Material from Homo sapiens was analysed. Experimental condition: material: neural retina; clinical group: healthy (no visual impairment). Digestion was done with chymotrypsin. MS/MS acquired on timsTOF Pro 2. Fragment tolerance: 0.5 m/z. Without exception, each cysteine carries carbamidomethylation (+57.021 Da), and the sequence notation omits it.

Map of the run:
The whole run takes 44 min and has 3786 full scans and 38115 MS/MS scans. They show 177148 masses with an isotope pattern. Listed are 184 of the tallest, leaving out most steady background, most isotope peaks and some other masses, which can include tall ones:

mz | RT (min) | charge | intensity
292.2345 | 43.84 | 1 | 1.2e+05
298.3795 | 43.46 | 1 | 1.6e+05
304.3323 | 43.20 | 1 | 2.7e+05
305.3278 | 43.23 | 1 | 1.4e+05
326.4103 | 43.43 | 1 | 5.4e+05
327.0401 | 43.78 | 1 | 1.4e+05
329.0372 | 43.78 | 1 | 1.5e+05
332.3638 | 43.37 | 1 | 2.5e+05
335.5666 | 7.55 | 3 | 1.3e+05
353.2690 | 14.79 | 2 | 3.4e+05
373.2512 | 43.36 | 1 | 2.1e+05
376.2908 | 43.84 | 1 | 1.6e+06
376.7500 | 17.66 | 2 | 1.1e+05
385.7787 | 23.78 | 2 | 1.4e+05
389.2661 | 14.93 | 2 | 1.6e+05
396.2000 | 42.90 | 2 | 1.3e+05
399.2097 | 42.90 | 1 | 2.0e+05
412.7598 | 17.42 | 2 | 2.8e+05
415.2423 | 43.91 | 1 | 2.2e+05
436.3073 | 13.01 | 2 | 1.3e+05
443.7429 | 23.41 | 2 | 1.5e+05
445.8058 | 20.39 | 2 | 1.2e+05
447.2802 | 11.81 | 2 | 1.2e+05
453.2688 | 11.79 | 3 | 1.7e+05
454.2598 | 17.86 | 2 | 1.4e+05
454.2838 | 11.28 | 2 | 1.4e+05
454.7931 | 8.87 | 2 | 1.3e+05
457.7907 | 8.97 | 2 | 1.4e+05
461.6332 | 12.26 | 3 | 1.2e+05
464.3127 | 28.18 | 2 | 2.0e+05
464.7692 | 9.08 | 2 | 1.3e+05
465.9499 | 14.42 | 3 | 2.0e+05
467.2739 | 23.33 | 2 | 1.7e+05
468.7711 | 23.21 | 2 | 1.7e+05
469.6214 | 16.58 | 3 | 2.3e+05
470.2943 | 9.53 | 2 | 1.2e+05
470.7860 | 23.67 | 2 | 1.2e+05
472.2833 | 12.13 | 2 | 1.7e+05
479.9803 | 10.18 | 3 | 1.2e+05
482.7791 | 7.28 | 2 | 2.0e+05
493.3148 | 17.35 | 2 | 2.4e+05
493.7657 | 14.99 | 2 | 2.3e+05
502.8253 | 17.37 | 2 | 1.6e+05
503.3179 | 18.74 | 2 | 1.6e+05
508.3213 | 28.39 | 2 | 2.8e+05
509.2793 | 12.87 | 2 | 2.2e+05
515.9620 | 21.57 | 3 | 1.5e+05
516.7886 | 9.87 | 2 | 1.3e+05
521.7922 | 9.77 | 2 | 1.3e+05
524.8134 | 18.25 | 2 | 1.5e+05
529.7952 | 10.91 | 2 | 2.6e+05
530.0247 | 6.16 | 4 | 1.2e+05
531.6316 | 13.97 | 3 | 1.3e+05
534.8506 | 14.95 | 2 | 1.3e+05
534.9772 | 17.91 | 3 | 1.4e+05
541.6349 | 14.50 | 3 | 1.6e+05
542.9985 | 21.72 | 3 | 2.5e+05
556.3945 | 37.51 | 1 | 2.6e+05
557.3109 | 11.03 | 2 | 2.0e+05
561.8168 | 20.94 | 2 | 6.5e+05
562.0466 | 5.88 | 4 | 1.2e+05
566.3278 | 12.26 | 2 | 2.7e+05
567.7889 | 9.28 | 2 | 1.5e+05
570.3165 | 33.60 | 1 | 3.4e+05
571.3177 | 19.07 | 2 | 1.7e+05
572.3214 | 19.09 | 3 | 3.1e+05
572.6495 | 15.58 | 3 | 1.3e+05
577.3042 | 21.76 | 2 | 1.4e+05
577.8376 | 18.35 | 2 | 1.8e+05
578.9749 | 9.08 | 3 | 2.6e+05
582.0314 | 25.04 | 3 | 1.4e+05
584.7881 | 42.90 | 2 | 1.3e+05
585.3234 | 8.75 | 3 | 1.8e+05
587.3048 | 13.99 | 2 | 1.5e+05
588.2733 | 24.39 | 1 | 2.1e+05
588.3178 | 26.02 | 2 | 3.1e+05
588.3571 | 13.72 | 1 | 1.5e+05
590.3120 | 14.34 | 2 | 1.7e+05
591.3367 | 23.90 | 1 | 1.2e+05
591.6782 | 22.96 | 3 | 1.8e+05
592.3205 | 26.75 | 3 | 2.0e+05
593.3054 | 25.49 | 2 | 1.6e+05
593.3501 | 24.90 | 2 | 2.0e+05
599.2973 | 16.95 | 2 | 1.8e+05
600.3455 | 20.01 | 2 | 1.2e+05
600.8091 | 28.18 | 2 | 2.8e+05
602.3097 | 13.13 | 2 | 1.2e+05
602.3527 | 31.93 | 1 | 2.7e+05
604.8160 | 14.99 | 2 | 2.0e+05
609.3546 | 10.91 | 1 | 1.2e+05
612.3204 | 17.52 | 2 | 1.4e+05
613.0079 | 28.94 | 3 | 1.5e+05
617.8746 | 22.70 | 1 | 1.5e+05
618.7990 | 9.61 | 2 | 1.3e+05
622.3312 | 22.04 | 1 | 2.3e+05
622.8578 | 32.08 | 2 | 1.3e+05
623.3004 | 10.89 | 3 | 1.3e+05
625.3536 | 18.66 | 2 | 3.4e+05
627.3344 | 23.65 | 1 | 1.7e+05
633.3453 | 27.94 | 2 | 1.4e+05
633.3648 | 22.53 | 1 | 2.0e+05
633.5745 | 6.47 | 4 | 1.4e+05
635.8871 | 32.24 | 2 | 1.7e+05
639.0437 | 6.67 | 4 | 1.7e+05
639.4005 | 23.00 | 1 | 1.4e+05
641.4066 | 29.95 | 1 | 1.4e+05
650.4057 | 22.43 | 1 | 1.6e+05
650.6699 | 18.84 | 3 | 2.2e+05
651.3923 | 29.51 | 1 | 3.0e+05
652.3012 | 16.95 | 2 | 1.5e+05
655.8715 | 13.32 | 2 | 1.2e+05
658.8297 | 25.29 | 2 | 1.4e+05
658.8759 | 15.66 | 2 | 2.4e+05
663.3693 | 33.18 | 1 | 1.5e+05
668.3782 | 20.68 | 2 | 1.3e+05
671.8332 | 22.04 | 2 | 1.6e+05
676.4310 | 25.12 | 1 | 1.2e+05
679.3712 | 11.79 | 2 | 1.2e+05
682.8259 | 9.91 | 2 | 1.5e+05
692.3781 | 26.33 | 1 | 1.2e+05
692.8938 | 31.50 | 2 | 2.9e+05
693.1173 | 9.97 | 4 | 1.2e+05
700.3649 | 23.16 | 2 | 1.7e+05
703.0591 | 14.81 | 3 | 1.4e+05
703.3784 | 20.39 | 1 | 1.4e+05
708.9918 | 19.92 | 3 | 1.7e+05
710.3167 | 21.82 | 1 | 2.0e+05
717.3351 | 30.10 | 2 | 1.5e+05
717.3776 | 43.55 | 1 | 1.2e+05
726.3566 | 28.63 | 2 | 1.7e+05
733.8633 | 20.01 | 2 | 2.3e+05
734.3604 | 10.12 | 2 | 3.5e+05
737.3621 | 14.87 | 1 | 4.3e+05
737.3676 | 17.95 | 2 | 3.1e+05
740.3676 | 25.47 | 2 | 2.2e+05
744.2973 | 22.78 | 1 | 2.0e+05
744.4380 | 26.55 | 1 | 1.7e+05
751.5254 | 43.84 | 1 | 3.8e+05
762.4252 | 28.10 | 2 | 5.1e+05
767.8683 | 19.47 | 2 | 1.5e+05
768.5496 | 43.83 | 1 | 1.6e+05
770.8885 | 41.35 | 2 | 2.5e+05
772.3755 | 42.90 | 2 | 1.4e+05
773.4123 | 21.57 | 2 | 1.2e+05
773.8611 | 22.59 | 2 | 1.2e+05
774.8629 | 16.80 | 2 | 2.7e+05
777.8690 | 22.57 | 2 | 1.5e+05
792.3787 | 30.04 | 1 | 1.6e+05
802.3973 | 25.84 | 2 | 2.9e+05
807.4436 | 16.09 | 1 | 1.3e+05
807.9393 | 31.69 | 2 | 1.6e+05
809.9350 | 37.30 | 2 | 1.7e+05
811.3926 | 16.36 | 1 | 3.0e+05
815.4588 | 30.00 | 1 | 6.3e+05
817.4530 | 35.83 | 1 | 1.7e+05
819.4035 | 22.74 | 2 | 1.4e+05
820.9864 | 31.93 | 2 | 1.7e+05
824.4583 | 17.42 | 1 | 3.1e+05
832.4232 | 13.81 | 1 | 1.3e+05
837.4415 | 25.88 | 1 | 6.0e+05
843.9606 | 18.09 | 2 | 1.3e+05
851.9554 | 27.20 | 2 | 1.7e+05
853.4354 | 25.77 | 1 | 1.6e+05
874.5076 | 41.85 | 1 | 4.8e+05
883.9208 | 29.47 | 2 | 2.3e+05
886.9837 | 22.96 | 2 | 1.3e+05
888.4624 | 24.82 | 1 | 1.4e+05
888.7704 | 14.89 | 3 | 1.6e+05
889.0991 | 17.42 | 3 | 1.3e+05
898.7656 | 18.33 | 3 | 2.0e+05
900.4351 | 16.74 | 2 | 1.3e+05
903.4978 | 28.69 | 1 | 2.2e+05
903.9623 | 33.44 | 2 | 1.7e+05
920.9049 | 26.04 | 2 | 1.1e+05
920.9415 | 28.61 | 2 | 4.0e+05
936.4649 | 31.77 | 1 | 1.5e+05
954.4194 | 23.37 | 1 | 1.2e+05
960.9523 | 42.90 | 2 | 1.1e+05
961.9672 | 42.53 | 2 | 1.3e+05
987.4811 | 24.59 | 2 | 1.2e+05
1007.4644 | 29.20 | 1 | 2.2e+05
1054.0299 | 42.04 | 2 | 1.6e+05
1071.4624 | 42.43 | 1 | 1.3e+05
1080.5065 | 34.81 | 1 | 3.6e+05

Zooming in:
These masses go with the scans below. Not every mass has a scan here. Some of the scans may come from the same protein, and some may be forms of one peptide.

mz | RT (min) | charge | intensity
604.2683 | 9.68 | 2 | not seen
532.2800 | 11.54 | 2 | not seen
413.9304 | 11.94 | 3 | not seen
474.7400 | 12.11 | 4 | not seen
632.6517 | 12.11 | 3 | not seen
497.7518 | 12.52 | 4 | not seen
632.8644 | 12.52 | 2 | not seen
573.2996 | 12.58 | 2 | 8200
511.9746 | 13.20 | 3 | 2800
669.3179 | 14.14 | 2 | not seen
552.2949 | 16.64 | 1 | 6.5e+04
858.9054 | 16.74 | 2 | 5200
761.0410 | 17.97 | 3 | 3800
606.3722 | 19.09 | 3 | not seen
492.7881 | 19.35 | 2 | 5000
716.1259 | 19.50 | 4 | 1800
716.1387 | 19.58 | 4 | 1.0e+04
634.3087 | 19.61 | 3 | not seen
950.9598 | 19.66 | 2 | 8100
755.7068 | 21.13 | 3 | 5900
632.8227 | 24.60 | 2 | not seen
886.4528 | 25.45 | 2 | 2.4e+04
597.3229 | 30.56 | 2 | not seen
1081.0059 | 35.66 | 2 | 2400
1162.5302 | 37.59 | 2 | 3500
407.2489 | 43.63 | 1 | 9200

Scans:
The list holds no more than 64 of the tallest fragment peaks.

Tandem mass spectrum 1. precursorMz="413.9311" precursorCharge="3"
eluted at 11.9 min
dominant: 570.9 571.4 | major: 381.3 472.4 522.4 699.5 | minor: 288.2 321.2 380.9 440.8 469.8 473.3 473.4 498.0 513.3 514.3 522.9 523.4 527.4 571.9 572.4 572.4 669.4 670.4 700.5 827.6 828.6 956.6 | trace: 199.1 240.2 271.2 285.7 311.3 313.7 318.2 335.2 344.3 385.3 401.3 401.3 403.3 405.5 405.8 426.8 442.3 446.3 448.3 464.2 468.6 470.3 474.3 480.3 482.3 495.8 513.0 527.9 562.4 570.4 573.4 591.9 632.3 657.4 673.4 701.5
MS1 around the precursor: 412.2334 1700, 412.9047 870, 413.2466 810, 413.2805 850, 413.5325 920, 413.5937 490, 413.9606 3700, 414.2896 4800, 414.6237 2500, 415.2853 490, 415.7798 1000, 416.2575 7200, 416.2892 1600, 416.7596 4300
Labelled peaks: y2 (288.2), b6++ (335.2), y10+++ (381.3), y3 (401.3), y4 (472.4), y4 isotope (473.3), y9-H2O++ or a5 (513.3), y9++ (522.4), y10++ (570.9), y5 (571.4), b6 (669.4), y6 (699.5), y6 isotope (700.5), y7 (827.6), y7 isotope (828.6), y8 (956.6)
Putative IDs: {"VPSEKKVAIIR": "99%"}

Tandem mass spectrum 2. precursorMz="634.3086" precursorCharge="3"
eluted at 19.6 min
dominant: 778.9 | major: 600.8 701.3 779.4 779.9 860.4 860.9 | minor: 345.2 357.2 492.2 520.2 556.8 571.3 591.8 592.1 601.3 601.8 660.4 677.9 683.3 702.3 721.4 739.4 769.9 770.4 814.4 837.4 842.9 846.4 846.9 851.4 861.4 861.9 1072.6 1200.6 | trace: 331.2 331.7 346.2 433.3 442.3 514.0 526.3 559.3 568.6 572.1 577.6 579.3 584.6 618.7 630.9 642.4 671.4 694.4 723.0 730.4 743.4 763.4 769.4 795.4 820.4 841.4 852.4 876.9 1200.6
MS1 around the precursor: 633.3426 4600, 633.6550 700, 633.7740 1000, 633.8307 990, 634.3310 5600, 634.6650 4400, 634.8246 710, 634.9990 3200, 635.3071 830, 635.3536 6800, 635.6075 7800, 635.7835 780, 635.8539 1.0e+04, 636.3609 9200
Labelled peaks: y2 (345.2), b4 (442.3), b5 (571.3), b11-H2O++ (591.8), b11++ (600.8), b6 (642.4), b13++ (677.9), y6-H2O (683.3), y6 (701.3), y6 isotope (702.3), b14++ or y13-H2O++ (721.4), y13++ (730.4), b7 (743.4), b15-H2O++ (769.9), b15++ (778.9), b16-H2O++ (851.4), b16++ (860.4), b11 (1200.6)
Putative IDs: {"ALKEEATKSIEPGSDYY": "99%"}

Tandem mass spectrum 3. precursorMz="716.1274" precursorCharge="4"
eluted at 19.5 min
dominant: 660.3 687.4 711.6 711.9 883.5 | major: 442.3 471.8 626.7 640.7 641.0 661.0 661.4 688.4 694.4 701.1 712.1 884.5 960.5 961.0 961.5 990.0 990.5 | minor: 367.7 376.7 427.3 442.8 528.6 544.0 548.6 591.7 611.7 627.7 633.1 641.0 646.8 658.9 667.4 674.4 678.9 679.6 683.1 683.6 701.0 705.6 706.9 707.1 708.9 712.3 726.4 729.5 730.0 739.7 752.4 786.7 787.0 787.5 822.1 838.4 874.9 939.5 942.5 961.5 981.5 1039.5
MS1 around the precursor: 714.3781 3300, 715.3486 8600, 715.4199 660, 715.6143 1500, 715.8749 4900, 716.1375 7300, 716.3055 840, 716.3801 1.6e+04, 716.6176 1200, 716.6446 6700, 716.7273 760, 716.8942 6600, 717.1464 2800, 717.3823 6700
Labelled peaks: y9++ (442.3), b10++ (471.8), b18+++ (626.7), y18+++ (640.7), y13++ or b19+++ (660.3), b7 (687.4), b7 isotope (688.4), p-H2O++++ (711.6), y7 (729.5), y15++ (787.0), y9 (883.5), y9 isotope (884.5), b18++ (939.5), b10 (942.5), y18++ (960.5), b19++ (990.5), b11 or y20++ (1039.5)
Putative IDs: {"SSRTPGTPGTPSYPRTPHTPGTPKSAIL": "90%"}

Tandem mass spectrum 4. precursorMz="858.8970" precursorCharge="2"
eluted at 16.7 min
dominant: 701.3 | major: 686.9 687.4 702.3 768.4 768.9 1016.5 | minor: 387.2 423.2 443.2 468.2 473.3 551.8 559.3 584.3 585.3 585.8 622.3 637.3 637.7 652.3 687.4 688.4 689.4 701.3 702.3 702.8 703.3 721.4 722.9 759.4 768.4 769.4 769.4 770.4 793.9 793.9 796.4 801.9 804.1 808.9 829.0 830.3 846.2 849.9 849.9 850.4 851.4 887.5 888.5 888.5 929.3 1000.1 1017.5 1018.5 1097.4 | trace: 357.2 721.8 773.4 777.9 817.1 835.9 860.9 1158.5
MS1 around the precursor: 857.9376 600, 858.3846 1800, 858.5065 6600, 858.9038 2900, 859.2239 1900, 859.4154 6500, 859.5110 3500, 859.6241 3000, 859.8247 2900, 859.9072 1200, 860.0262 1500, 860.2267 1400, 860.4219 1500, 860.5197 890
Compared with scan 2, the neutral mass is about 184.12 Da lighter. Recurring here: scan 2's y6. Shifted by that mass, divided by the ion's charge: that scan's b5 to 387.2 (b3 here), b7 to 559.3 (b5 here), b11 to 1016.5 (b9 here), b13++ to 585.8 (b11++ here), b15++ to 686.9 (b13++ here).
Labelled peaks: b3 (387.2), b5 (559.3), b11++ (585.8), b13++ (686.9), b6 (687.4), y6 (701.3), b14++ (768.4), y7 (830.3), p-H2O++ (849.9), b8 (887.5), b9 (1016.5), b9 isotope (1017.5), y10 (1158.5)
Putative IDs: {"KEEATKSIEPGSDYY": "99%"}

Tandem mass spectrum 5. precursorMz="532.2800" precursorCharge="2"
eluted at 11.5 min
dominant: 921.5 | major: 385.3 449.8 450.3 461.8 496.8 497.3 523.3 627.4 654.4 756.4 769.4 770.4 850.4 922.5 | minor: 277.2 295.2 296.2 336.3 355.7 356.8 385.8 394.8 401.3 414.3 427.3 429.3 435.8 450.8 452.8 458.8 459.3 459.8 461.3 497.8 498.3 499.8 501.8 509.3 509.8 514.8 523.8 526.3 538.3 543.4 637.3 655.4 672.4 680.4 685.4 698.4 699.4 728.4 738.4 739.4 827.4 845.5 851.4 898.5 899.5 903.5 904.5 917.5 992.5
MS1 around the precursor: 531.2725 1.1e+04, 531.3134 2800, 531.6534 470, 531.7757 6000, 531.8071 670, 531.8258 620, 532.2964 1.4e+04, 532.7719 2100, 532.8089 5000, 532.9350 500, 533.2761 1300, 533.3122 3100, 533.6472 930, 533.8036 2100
Labelled peaks: y2-H2O (277.2), y2 (295.2), b5 (427.3), b9++ (449.8), y8++ (461.3), y9++ (496.8), b6-NH3 (509.3), p-H2O++ (523.3), b6 (526.3), y4 (538.3), y5 (637.3), b7 (654.4), b7 isotope (655.4), b8 (769.4), y7 (850.4), y7 isotope (851.4), b9 (898.5), b9 isotope (899.5), y8-H2O (903.5), y8-NH3 (904.5), y8 (921.5), y8 isotope (922.5), y9 (992.5)
Putative IDs: {"AAAGRVKDEF": "99%"}

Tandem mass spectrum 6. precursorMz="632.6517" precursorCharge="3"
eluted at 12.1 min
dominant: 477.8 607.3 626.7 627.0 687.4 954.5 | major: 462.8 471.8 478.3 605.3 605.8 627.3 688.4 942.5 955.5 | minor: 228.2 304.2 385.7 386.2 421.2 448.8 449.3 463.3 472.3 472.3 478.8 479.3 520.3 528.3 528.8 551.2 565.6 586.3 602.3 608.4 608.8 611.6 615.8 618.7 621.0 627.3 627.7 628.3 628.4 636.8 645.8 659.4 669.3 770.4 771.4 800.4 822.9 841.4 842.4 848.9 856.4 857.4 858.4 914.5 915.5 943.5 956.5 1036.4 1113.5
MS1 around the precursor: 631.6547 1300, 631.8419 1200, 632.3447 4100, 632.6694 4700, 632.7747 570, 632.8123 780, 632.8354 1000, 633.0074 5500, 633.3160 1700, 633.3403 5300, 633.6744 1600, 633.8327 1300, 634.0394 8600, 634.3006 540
Relative to scan 3, the neutral mass is about 965.55 Da lighter. The peaks in common include scan 3's b7, b10 and b10++. Shifted by that mass, divided by the ion's charge: scan 3's y15++ to 304.2 (y5++ here), y18++ to 477.8 (y8++ here).
Labelled peaks: y5++ (304.2), y6++ (385.7), b9++ (421.2), b10-H2O++ (462.8), b10++ (471.8), y8++ (477.8), b11++ (520.3), y9++ (528.3), b6 (586.3), y11++ (605.3), y5 (607.3), y5 isotope (608.4), p-H2O+++ (627.0), a7 (659.4), b7-H2O (669.3), b7 (687.4), b7 isotope (688.4), y6 (770.4), y6 isotope (771.4), b16++ (822.9), b9 (841.4), b9 isotope (842.4), y7 (857.4), y7 isotope (858.4), b10 (942.5), b10 isotope (943.5), y8 (954.5), y8 isotope (955.5)
Putative IDs: {"SSRTPGTPGTPSYPRTPH": "99%"}

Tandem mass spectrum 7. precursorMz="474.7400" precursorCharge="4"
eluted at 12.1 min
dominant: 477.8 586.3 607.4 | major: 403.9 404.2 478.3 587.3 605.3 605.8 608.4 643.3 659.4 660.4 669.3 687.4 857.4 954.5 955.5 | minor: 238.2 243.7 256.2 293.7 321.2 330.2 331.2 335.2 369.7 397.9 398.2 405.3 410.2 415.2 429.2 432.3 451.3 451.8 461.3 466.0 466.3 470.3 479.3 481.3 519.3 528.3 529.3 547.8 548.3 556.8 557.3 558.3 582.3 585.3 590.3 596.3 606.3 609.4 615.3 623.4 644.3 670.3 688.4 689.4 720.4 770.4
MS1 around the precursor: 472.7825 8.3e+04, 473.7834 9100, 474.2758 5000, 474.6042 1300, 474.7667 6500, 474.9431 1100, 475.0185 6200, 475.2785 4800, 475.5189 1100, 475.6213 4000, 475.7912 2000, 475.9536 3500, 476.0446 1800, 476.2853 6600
Same neutral mass as scan 6, at another charge and at about the same time. The peaks in common include scan 6's b7, y5, y6, y7, y8, y8++, y9++ and y11++.
Labelled peaks: b6++ (293.7), b3 (331.2), y11+++ or a4 (404.2), b4-NH3 (415.2), y7++ (429.2), b4 (432.3), p-H2O++++ (470.3), y8++ (477.8), y9++ (528.3), y10++ (556.8), a6 (558.3), b6 (586.3), b6 isotope (587.3), y5-NH3 (590.3), y11++ (605.3), y5 (607.4), y5 isotope (608.4), a7 (659.4), b7-H2O (669.3), b7 (687.4), b7 isotope (688.4), y6 (770.4), y7 (857.4), y8 (954.5), y8 isotope (955.5)
Putative IDs: {"SSRTPGTPGTPSYPRTPH": "99%"}

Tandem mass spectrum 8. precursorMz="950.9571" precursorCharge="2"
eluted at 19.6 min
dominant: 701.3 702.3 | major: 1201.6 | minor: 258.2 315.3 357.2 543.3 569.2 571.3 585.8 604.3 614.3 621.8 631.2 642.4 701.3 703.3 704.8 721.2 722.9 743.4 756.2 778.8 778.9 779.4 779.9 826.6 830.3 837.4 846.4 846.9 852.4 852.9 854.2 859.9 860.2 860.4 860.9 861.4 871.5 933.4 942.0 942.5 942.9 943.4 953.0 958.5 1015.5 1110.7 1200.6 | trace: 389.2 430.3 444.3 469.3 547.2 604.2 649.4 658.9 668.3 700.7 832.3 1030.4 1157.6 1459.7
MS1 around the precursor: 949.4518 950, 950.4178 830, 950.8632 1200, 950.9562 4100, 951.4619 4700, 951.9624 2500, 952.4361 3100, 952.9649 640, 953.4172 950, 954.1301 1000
Same neutral mass as scan 2, at another charge and at about the same time. Recurring here: scan 2's b5, b6, b7, b11, b15++, b16++ and y6.
Labelled peaks: a5 (543.3), y4 (547.2), b5 (571.3), y5 (604.3), a6 (614.3), b6 (642.4), y6 (701.3), b7 (743.4), b15++ (778.9), y7 (830.3), b16++ (860.4), b8 (871.5), p-H2O++ (942.0), b9 (958.5), y9 (1030.4), b11 (1200.6), y13 (1459.7)
Putative IDs: {"ALKEEATKSIEPGSDYY": "99%"}

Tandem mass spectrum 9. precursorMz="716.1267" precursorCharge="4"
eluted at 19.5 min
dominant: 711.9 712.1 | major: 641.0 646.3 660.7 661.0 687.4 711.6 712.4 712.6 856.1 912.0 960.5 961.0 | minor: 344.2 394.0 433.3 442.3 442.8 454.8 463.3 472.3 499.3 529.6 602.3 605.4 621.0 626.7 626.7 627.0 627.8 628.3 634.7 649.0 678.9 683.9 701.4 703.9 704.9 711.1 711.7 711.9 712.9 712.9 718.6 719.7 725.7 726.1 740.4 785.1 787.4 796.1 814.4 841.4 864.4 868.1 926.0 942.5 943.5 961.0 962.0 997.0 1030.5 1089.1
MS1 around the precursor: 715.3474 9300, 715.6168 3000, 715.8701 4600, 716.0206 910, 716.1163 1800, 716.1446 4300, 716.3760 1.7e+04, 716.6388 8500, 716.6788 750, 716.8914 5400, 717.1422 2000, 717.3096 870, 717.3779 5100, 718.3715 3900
Same precursor as scan 3 and at about the same time. Shared peaks include scan 3's b7, b10 and y18++.
Labelled peaks: b7++ (344.2), y8++ (394.0), y6 (628.3), b19+++ or y13++ (660.7), b7 (687.4), b9 (841.4), y17++ (912.0), b10 (942.5), y18++ (961.0)
Putative IDs: {"SSRTPGTPGTPSYPRTPHTPGTPKSAIL": "90%"}

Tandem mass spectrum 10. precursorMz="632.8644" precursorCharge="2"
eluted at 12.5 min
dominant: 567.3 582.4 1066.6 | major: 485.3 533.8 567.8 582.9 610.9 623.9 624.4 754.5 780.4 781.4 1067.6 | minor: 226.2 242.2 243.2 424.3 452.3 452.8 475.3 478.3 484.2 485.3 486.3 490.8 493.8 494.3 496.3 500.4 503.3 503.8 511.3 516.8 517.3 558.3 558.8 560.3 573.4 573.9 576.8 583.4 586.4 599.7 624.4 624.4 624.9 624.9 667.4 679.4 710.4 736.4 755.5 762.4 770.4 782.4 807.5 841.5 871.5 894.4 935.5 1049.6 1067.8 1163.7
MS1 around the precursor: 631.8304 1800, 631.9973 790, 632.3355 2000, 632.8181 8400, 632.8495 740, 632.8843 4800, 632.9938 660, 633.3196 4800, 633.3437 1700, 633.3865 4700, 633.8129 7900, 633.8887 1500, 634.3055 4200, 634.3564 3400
Labelled peaks: y2-H2O (242.2), y2-NH3 (243.2), b4 (424.3), y4 (485.3), y4 isotope (486.3), b5-NH3 (494.3), b10++ (503.3), b5 (511.3), y10++ (533.8), b11++ (567.3), y11-H2O++ (573.4), y11++ (582.4), y5 (586.4), p-H2O++ (623.9), b7 (679.4), y7-H2O (736.4), y7 (754.5), y7 isotope (755.5), b8-H2O (762.4), b8 (780.4), b8 isotope (781.4), y8 (841.5), y10-NH3 (1049.6), y10 (1066.6), y10 isotope (1067.6), y11 (1163.7)
Putative IDs: {"TPPKSPATPKQL": "99%"}

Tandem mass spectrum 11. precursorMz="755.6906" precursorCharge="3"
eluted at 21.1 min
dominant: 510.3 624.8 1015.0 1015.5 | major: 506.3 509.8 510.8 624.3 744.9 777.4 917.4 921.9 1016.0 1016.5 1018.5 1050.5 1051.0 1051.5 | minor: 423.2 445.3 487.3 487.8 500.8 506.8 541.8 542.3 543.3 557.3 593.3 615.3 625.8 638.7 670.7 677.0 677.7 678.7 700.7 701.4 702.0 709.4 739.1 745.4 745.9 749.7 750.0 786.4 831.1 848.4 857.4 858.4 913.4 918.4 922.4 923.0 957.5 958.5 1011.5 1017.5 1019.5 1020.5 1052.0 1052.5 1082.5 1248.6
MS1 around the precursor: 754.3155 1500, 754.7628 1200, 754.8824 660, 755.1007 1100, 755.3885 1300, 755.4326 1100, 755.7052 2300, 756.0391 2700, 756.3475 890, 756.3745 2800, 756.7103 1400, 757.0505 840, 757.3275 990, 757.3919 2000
Labelled peaks: y4 (423.2), b9++ (509.8), y12-H2O++ or b17+++ (615.3), y12++ (624.3), b18+++ (638.7), b13++ (709.4), b14++ (744.9), p-H2O+++ (749.7), y7 (777.4), b7 (786.4), y8 (848.4), b16++ (857.4), b8 (917.4), b8 isotope (918.4), b17++ (921.9), b18++ (957.5), y9-H2O (958.5), b19++ (1015.0), b9 (1018.5), b9 isotope (1019.5), b20++ (1051.0)
Putative IDs: {"KLEATQDMTPSSKAPQEADAF": "99%"}

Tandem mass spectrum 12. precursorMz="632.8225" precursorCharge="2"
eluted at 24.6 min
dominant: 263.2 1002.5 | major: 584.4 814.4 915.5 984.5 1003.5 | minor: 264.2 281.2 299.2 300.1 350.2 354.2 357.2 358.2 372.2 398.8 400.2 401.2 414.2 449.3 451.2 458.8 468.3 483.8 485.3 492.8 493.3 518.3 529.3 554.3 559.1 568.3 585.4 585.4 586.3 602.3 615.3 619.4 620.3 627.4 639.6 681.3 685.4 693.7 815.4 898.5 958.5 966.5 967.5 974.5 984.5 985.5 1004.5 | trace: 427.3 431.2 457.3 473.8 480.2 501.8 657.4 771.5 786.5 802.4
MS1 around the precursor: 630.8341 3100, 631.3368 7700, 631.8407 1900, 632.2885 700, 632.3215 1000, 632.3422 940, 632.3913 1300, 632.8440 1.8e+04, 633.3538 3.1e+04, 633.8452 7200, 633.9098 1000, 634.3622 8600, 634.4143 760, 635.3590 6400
Labelled peaks: y2 (263.2), y3 (350.2), b3-H2O (354.2), b3 (372.2), y4 (451.2), a4 (457.3), b4-NH3 (468.3), b4 (485.3), b5 (584.4), b5 isotope (585.4), a6 (657.4), y6 (681.3), b6 (685.4), a7 (786.5), b7 (814.4), b7 isotope (815.4), b8-NH3 (898.5), b8 (915.5), a9 (974.5), b9-H2O (984.5), b9 (1002.5), b9 isotope (1003.5)
Putative IDs: {"KNEIVTETSPF": "99%"}

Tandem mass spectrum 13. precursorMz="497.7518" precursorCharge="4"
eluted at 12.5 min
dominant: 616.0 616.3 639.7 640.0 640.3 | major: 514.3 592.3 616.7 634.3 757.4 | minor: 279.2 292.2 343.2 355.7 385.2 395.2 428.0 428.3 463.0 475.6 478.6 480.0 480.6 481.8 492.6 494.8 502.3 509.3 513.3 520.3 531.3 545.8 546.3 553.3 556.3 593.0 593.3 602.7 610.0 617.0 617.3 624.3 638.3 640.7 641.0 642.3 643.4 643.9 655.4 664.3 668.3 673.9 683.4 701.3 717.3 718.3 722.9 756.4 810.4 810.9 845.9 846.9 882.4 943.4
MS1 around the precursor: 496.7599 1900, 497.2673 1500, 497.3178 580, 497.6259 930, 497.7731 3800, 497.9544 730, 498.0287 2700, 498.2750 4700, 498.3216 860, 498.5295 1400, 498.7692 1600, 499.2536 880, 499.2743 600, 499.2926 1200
Labelled peaks: y4 (385.2), b6-NH3 (509.3), y5 (514.3), y10++ (545.8), b12++ (616.7), y6-H2O (624.3), y18+++ (639.7), y6 (642.3), b13++ (673.9), y7 (757.4), y9 (943.4)
Putative IDs: {"AAAGRVKDEFSVDKEASAH": "99%"}

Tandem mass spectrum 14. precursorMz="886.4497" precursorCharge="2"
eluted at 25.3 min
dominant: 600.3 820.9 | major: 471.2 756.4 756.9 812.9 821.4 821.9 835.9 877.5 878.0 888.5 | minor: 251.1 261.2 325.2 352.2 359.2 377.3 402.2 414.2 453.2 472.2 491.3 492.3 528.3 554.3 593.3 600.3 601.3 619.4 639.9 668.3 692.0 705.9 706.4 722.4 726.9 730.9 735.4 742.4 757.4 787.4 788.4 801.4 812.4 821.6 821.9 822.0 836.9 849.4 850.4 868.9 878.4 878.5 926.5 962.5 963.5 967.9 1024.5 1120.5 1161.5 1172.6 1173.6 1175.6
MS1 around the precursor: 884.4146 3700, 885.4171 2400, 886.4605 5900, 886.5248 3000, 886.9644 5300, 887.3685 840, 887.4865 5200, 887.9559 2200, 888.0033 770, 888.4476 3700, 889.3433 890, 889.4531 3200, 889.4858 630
Labelled peaks: y2 (261.2), b4-H2O (325.2), b5-H2O (453.2), b5 (471.2), b5 isotope (472.2), y4 (491.3), b6 (600.3), y5 (619.4), b14++ (756.4), y14++ (787.4), b15++ (820.9), y15++ (835.9), y7 (849.4), p-H2O++ (877.5), y8 (962.5), b10 (1024.5), y10 (1172.6)
Putative IDs: {"TPSGQEPILTEKETEL": "99%"}

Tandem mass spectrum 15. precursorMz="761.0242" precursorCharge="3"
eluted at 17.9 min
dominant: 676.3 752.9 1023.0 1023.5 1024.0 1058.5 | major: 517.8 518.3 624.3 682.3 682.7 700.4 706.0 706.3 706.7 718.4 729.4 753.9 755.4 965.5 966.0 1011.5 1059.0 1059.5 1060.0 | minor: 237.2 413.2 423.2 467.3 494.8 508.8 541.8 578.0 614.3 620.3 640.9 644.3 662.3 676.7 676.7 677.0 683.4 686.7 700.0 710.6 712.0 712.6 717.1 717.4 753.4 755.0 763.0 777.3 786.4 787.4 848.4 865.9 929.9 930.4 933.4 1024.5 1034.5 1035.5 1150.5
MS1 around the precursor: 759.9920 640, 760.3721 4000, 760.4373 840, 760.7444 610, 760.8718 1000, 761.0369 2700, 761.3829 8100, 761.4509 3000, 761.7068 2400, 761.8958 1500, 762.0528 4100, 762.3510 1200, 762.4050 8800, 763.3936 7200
Compared with scan 11, this peptide measures about 16.00 Da heavier. The peaks in common include scan 11's b7, y4, y7, y8 and y12++. Shifted by that mass, divided by the ion's charge: scan 11's b8 to 933.4, b9 to 1034.5, b9++ to 517.8, b13++ to 717.4, b14++ to 752.9.
Labelled peaks: y2 (237.2), y4 (423.2), b8++ (467.3), b9++ (517.8), y12++ (624.3), b12-H2O++ or b18+++ (644.3), y6-H2O (662.3), b19+++ (682.7), b20+++ (706.3), b13++ (717.4), b14++ (752.9), p-H2O+++ (755.4), y7 (777.3), b7 (786.4), y8 (848.4), b17++ (929.9), b8 (933.4), b18++ (966.0), b19++ (1023.0), b9 (1034.5), b9 isotope (1035.5), b20++ (1058.5), y11 (1150.5)
Putative IDs: {"KLEATQDM(ox)TPSSKAPQEADAF": "99%"}

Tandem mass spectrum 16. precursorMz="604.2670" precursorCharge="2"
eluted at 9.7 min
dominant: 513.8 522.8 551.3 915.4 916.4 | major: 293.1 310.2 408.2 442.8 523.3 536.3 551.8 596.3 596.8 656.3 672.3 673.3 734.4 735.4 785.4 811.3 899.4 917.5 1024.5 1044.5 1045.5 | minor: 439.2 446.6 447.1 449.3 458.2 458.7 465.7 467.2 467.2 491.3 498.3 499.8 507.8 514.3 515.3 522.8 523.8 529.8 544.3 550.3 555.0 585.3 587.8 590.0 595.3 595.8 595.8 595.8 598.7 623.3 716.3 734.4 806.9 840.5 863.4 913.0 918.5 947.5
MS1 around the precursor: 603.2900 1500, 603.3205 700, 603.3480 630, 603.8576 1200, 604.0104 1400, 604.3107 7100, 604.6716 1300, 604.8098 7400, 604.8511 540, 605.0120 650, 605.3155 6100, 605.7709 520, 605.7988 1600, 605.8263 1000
Labelled peaks: b2 (293.1), y2 (310.2), b3 (408.2), y8++ (458.2), b9++ or y9-H2O++ (513.8), y9++ (522.8), b4 (536.3), y5 (585.3), b5 (623.3), y6 (672.3), y6 isotope (673.3), b7 (811.3), y8 (915.4), y9 (1044.5), y9 isotope (1045.5)
Putative IDs: {"YEDKSGMSKY": "99%"}

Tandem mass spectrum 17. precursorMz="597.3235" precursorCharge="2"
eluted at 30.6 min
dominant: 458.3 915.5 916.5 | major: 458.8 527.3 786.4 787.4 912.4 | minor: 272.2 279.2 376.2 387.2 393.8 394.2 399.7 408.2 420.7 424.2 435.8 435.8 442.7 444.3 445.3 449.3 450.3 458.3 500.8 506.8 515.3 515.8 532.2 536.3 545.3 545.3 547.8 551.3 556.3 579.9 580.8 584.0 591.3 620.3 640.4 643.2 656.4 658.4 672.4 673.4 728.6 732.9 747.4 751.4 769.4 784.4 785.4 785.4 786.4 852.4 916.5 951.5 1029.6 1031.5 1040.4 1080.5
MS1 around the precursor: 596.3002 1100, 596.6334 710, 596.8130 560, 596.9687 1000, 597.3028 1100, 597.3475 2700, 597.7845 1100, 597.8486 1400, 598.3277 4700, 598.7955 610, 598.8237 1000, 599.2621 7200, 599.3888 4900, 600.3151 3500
Labelled peaks: y2 (279.2), y3 (408.2), b4 (458.3), b5-H2O (527.3), y4 (536.3), b5 (545.3), b6-H2O (640.4), b6 (658.4), b7-NH3 (769.4), b7 (786.4), b7 isotope (787.4), b8 (915.5), b8 isotope (916.5), y8 (951.5), y9 (1080.5)
Putative IDs: {"IEKSSIQELF": "98%"}

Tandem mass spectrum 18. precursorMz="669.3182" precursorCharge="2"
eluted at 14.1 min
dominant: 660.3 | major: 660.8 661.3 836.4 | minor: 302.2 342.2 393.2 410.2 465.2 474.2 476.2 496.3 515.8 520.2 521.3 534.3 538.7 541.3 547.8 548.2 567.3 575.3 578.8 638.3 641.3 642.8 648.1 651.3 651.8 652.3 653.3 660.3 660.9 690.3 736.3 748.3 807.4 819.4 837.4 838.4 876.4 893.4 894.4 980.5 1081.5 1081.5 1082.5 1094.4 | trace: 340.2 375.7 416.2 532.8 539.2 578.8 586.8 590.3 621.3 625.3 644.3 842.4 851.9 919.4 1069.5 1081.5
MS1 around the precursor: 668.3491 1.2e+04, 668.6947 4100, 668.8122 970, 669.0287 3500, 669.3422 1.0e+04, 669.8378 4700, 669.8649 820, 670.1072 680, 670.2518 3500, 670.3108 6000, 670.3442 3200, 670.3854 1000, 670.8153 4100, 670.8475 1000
Labelled peaks: b3-H2O (340.2), a5 (474.2), y4 (496.3), y11++ (541.3), y5 (567.3), y6-NH3 (651.3), b7-H2O (652.3), p-H2O++ (660.3), y8-NH3 (819.4), y8 (836.4), y8 isotope (837.4), b9 (842.4), y9-NH3 (876.4), y9 (893.4), y9 isotope (894.4), y10 (980.5), y11 (1081.5)
Putative IDs: {"QQTSGPATAKDSF": "99%"}

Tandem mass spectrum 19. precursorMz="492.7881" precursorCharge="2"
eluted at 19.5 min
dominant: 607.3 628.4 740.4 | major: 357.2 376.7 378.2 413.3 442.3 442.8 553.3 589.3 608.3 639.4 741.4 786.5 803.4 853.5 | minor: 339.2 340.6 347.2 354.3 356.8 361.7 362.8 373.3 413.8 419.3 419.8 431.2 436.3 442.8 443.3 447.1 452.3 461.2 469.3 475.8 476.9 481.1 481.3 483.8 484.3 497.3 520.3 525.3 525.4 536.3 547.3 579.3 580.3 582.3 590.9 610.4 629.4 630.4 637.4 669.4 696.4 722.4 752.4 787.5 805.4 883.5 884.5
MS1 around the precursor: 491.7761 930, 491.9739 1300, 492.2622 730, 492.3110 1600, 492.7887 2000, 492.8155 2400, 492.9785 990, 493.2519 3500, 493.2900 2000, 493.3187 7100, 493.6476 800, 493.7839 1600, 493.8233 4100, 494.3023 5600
Labelled peaks: b4-H2O (339.2), b4 (357.2), y9++ (442.3), p-H2O++ (483.8), b6 (582.3), y6-H2O (610.4), y6 (628.4), y6 isotope (629.4), b7 (669.4), b8-H2O (722.4), b8 (740.4), b8 isotope (741.4), y8 (786.5), y8 isotope (787.5), b9 (853.5), y9 (883.5)
Putative IDs: {"TPGTPKSAIL": "99%"}

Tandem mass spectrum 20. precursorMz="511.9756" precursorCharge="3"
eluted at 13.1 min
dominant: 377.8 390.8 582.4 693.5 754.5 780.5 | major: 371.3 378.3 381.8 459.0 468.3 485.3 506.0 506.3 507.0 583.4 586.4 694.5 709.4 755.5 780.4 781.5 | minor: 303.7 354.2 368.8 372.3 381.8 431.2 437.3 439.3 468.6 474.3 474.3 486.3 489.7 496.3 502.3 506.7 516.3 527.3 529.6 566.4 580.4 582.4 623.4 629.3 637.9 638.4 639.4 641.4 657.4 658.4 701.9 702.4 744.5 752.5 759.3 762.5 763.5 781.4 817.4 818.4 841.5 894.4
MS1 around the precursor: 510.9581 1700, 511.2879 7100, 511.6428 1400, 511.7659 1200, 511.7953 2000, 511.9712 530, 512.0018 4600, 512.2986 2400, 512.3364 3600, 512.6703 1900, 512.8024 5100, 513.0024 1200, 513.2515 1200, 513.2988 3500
Relative to scan 10, this peptide measures about 269.19 Da heavier. The peaks in common include scan 10's y4, y5, y7, y8 and y11++. Moved by the same mass, divided by the ion's charge: that scan's b4 to 693.5 (b6 here), b5 to 780.5 (b7 here), b10++ to 637.9 (b12++ here).
Labelled peaks: b3-NH3 (354.2), b3 (371.3), y7++ (377.8), b7-H2O++ (381.8), b7++ (390.8), b8++ (439.3), b4 (468.3), y4 (485.3), y4 isotope (486.3), p-H2O+++ (506.3), y11++ (582.4), y5 (586.4), b12++ (637.9), y6 (657.4), b6 (693.5), b6 isotope (694.5), b13++ or y13-H2O++ (701.9), y7 (754.5), y7 isotope (755.5), b7-H2O (762.5), b7 (780.5), b7 isotope (781.4), y8 (841.5)
Putative IDs: {"IRTPPKSPATPKQL": "99%"}

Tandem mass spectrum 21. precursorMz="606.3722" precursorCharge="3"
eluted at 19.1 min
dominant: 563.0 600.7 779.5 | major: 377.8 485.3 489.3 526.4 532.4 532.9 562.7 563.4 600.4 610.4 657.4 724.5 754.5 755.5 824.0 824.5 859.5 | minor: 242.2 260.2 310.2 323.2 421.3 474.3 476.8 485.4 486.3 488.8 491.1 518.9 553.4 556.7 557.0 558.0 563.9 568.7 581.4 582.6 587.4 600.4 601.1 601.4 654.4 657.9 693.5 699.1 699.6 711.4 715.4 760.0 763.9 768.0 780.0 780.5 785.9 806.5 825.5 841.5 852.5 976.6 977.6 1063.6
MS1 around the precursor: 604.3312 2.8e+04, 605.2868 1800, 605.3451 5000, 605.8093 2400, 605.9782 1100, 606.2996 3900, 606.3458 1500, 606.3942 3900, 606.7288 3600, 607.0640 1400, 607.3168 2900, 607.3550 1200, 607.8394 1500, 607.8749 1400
Against scan 20, this peptide measures about 283.19 Da heavier. Recurring here: scan 20's y4, y6, y7, y7++ and y8. Moved by the same mass, divided by the ion's charge: scan 20's b3 to 654.4 (b6 here), b6 to 976.6 (b9 here), b7 to 1063.6 (b10 here), b7++ to 532.4 (b10++ here), b12++ to 779.5 (b15++ here).
Labelled peaks: y2-H2O (242.2), y2 (260.2), y7++ (377.8), y8++ (421.3), y4 (485.3), b9++ (488.8), b10++ (532.4), b5 (553.4), b16+++ (563.0), p-H2O+++ (600.7), b6 (654.4), y6 (657.4), b13-H2O++ (657.9), y13++ (711.4), b14++ (715.4), y7 (754.5), b15++ (779.5), y15++ (824.0), y8 (841.5), y16++ (859.5), b9 (976.6), b10 (1063.6)
Putative IDs: {"VAIIRTPPKSPATPKQL": "99%"}

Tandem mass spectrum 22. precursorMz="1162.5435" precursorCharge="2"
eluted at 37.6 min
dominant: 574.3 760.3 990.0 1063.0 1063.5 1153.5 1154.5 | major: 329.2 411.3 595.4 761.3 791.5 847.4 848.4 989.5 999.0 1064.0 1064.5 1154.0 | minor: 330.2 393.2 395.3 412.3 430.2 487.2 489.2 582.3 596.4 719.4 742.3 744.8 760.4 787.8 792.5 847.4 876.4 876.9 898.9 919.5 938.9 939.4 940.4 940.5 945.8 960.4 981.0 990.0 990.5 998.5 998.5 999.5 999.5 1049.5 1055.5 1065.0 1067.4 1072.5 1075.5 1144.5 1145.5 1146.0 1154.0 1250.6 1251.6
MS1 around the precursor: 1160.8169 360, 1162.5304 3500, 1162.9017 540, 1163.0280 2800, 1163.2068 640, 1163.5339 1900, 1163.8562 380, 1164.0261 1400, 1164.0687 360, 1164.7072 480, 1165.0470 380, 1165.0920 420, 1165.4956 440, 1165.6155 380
Labelled peaks: y2 (329.2), b4-H2O (393.2), b4 (411.3), y3 (430.2), y4 (487.2), y5 (574.3), b6 (595.4), y7-H2O (742.3), y7 (760.3), b8 (791.5), b8 isotope (792.5), y8 (847.4), b9 (919.5), y9 (960.4), p-H2O++ (1153.5), p-NH3++ (1154.5), b12 (1250.6), b12 isotope (1251.6)
Putative IDs: {"TVPLPSPVQDSENLSGESGTFY": "99%"}

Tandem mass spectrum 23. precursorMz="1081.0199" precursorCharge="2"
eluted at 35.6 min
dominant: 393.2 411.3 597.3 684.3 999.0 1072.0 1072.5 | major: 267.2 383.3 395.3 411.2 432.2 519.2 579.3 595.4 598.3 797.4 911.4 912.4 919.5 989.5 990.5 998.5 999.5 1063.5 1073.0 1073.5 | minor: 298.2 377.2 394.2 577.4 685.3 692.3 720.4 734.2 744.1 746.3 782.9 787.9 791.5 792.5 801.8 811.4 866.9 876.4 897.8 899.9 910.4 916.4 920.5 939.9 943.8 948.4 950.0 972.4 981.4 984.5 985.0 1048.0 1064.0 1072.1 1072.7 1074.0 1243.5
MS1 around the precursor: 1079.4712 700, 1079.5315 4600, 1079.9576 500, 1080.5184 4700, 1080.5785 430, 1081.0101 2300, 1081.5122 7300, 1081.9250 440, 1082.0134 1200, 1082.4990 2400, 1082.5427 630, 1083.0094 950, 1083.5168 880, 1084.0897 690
Relative to scan 22, this peptide measures about 163.05 Da lighter. The peaks in common include scan 22's b6, b8 and b9. Shifted by that mass: scan 22's y3 to 267.2 (y2 here), y5 to 411.2 (y4 here), y7 to 597.3 (y6 here), y8 to 684.3 (y7 here), y9 to 797.4 (y8 here).
Labelled peaks: y2 (267.2), b3 (298.2), a4 (383.3), b4-H2O or y4-H2O (393.2), y4 (411.2), b6-H2O (577.4), y6-H2O (579.3), b6 (595.4), y6 (597.3), y7 (684.3), y7 isotope (685.3), b7 (692.3), b8 (791.5), y8 (797.4), y9 (911.4), y9 isotope (912.4), b9 (919.5), b9 isotope (920.5), p-H2O++ (1072.5)
Putative IDs: {"TVPLPSPVQDSENLSGESGTF": "99%"}

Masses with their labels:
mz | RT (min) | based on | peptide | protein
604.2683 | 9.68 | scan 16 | YEDKSGMSKY | MAP2
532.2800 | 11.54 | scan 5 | AAAGRVKDEF | MAP2
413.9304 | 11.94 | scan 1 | VPSEKKVAIIR | MAP2
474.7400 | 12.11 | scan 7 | SSRTPGTPGTPSYPRTPH | MAP2
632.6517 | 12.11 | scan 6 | SSRTPGTPGTPSYPRTPH | MAP2
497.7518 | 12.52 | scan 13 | AAAGRVKDEFSVDKEASAH | MAP2
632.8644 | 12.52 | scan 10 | TPPKSPATPKQL | MAP2
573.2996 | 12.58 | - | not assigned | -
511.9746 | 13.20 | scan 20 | IRTPPKSPATPKQL | MAP2
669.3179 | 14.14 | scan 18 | QQTSGPATAKDSF | MAP2
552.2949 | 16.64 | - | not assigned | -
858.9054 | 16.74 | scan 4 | KEEATKSIEPGSDYY | MAP2
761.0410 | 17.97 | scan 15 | KLEATQDM(ox)TPSSKAPQEADAF | MAP2
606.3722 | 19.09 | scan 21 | VAIIRTPPKSPATPKQL | MAP2
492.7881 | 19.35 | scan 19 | TPGTPKSAIL | MAP2
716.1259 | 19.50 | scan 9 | SSRTPGTPGTPSYPRTPHTPGTPKSAIL | MAP2
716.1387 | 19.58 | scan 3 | SSRTPGTPGTPSYPRTPHTPGTPKSAIL | MAP2
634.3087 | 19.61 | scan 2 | ALKEEATKSIEPGSDYY | MAP2
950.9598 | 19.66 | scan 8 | ALKEEATKSIEPGSDYY | MAP2
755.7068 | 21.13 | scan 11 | KLEATQDMTPSSKAPQEADAF | MAP2
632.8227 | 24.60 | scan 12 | KNEIVTETSPF | MAP2
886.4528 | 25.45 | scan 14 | TPSGQEPILTEKETEL | MAP2
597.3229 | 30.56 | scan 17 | IEKSSIQELF | MAP2
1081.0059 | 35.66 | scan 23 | TVPLPSPVQDSENLSGESGTF | MAP2
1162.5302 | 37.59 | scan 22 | TVPLPSPVQDSENLSGESGTFY | MAP2
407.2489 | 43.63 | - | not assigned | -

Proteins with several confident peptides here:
- Scans 1, 2, 3, 4, 5, 6, 7, 8, 9, 10, 11, 12, 13, 14, 15, 16, 17, 18, 19, 20, 21, 22 and 23: 19 peptides of Microtubule-associated protein 2 (MAP2, P11137). These scans cover residues 330-340, 354-366, 427-442, 528-537, 563-572, 577-593, 876-897, 920-938, 1071-1091 and 1610-1660 of its 1827 residues.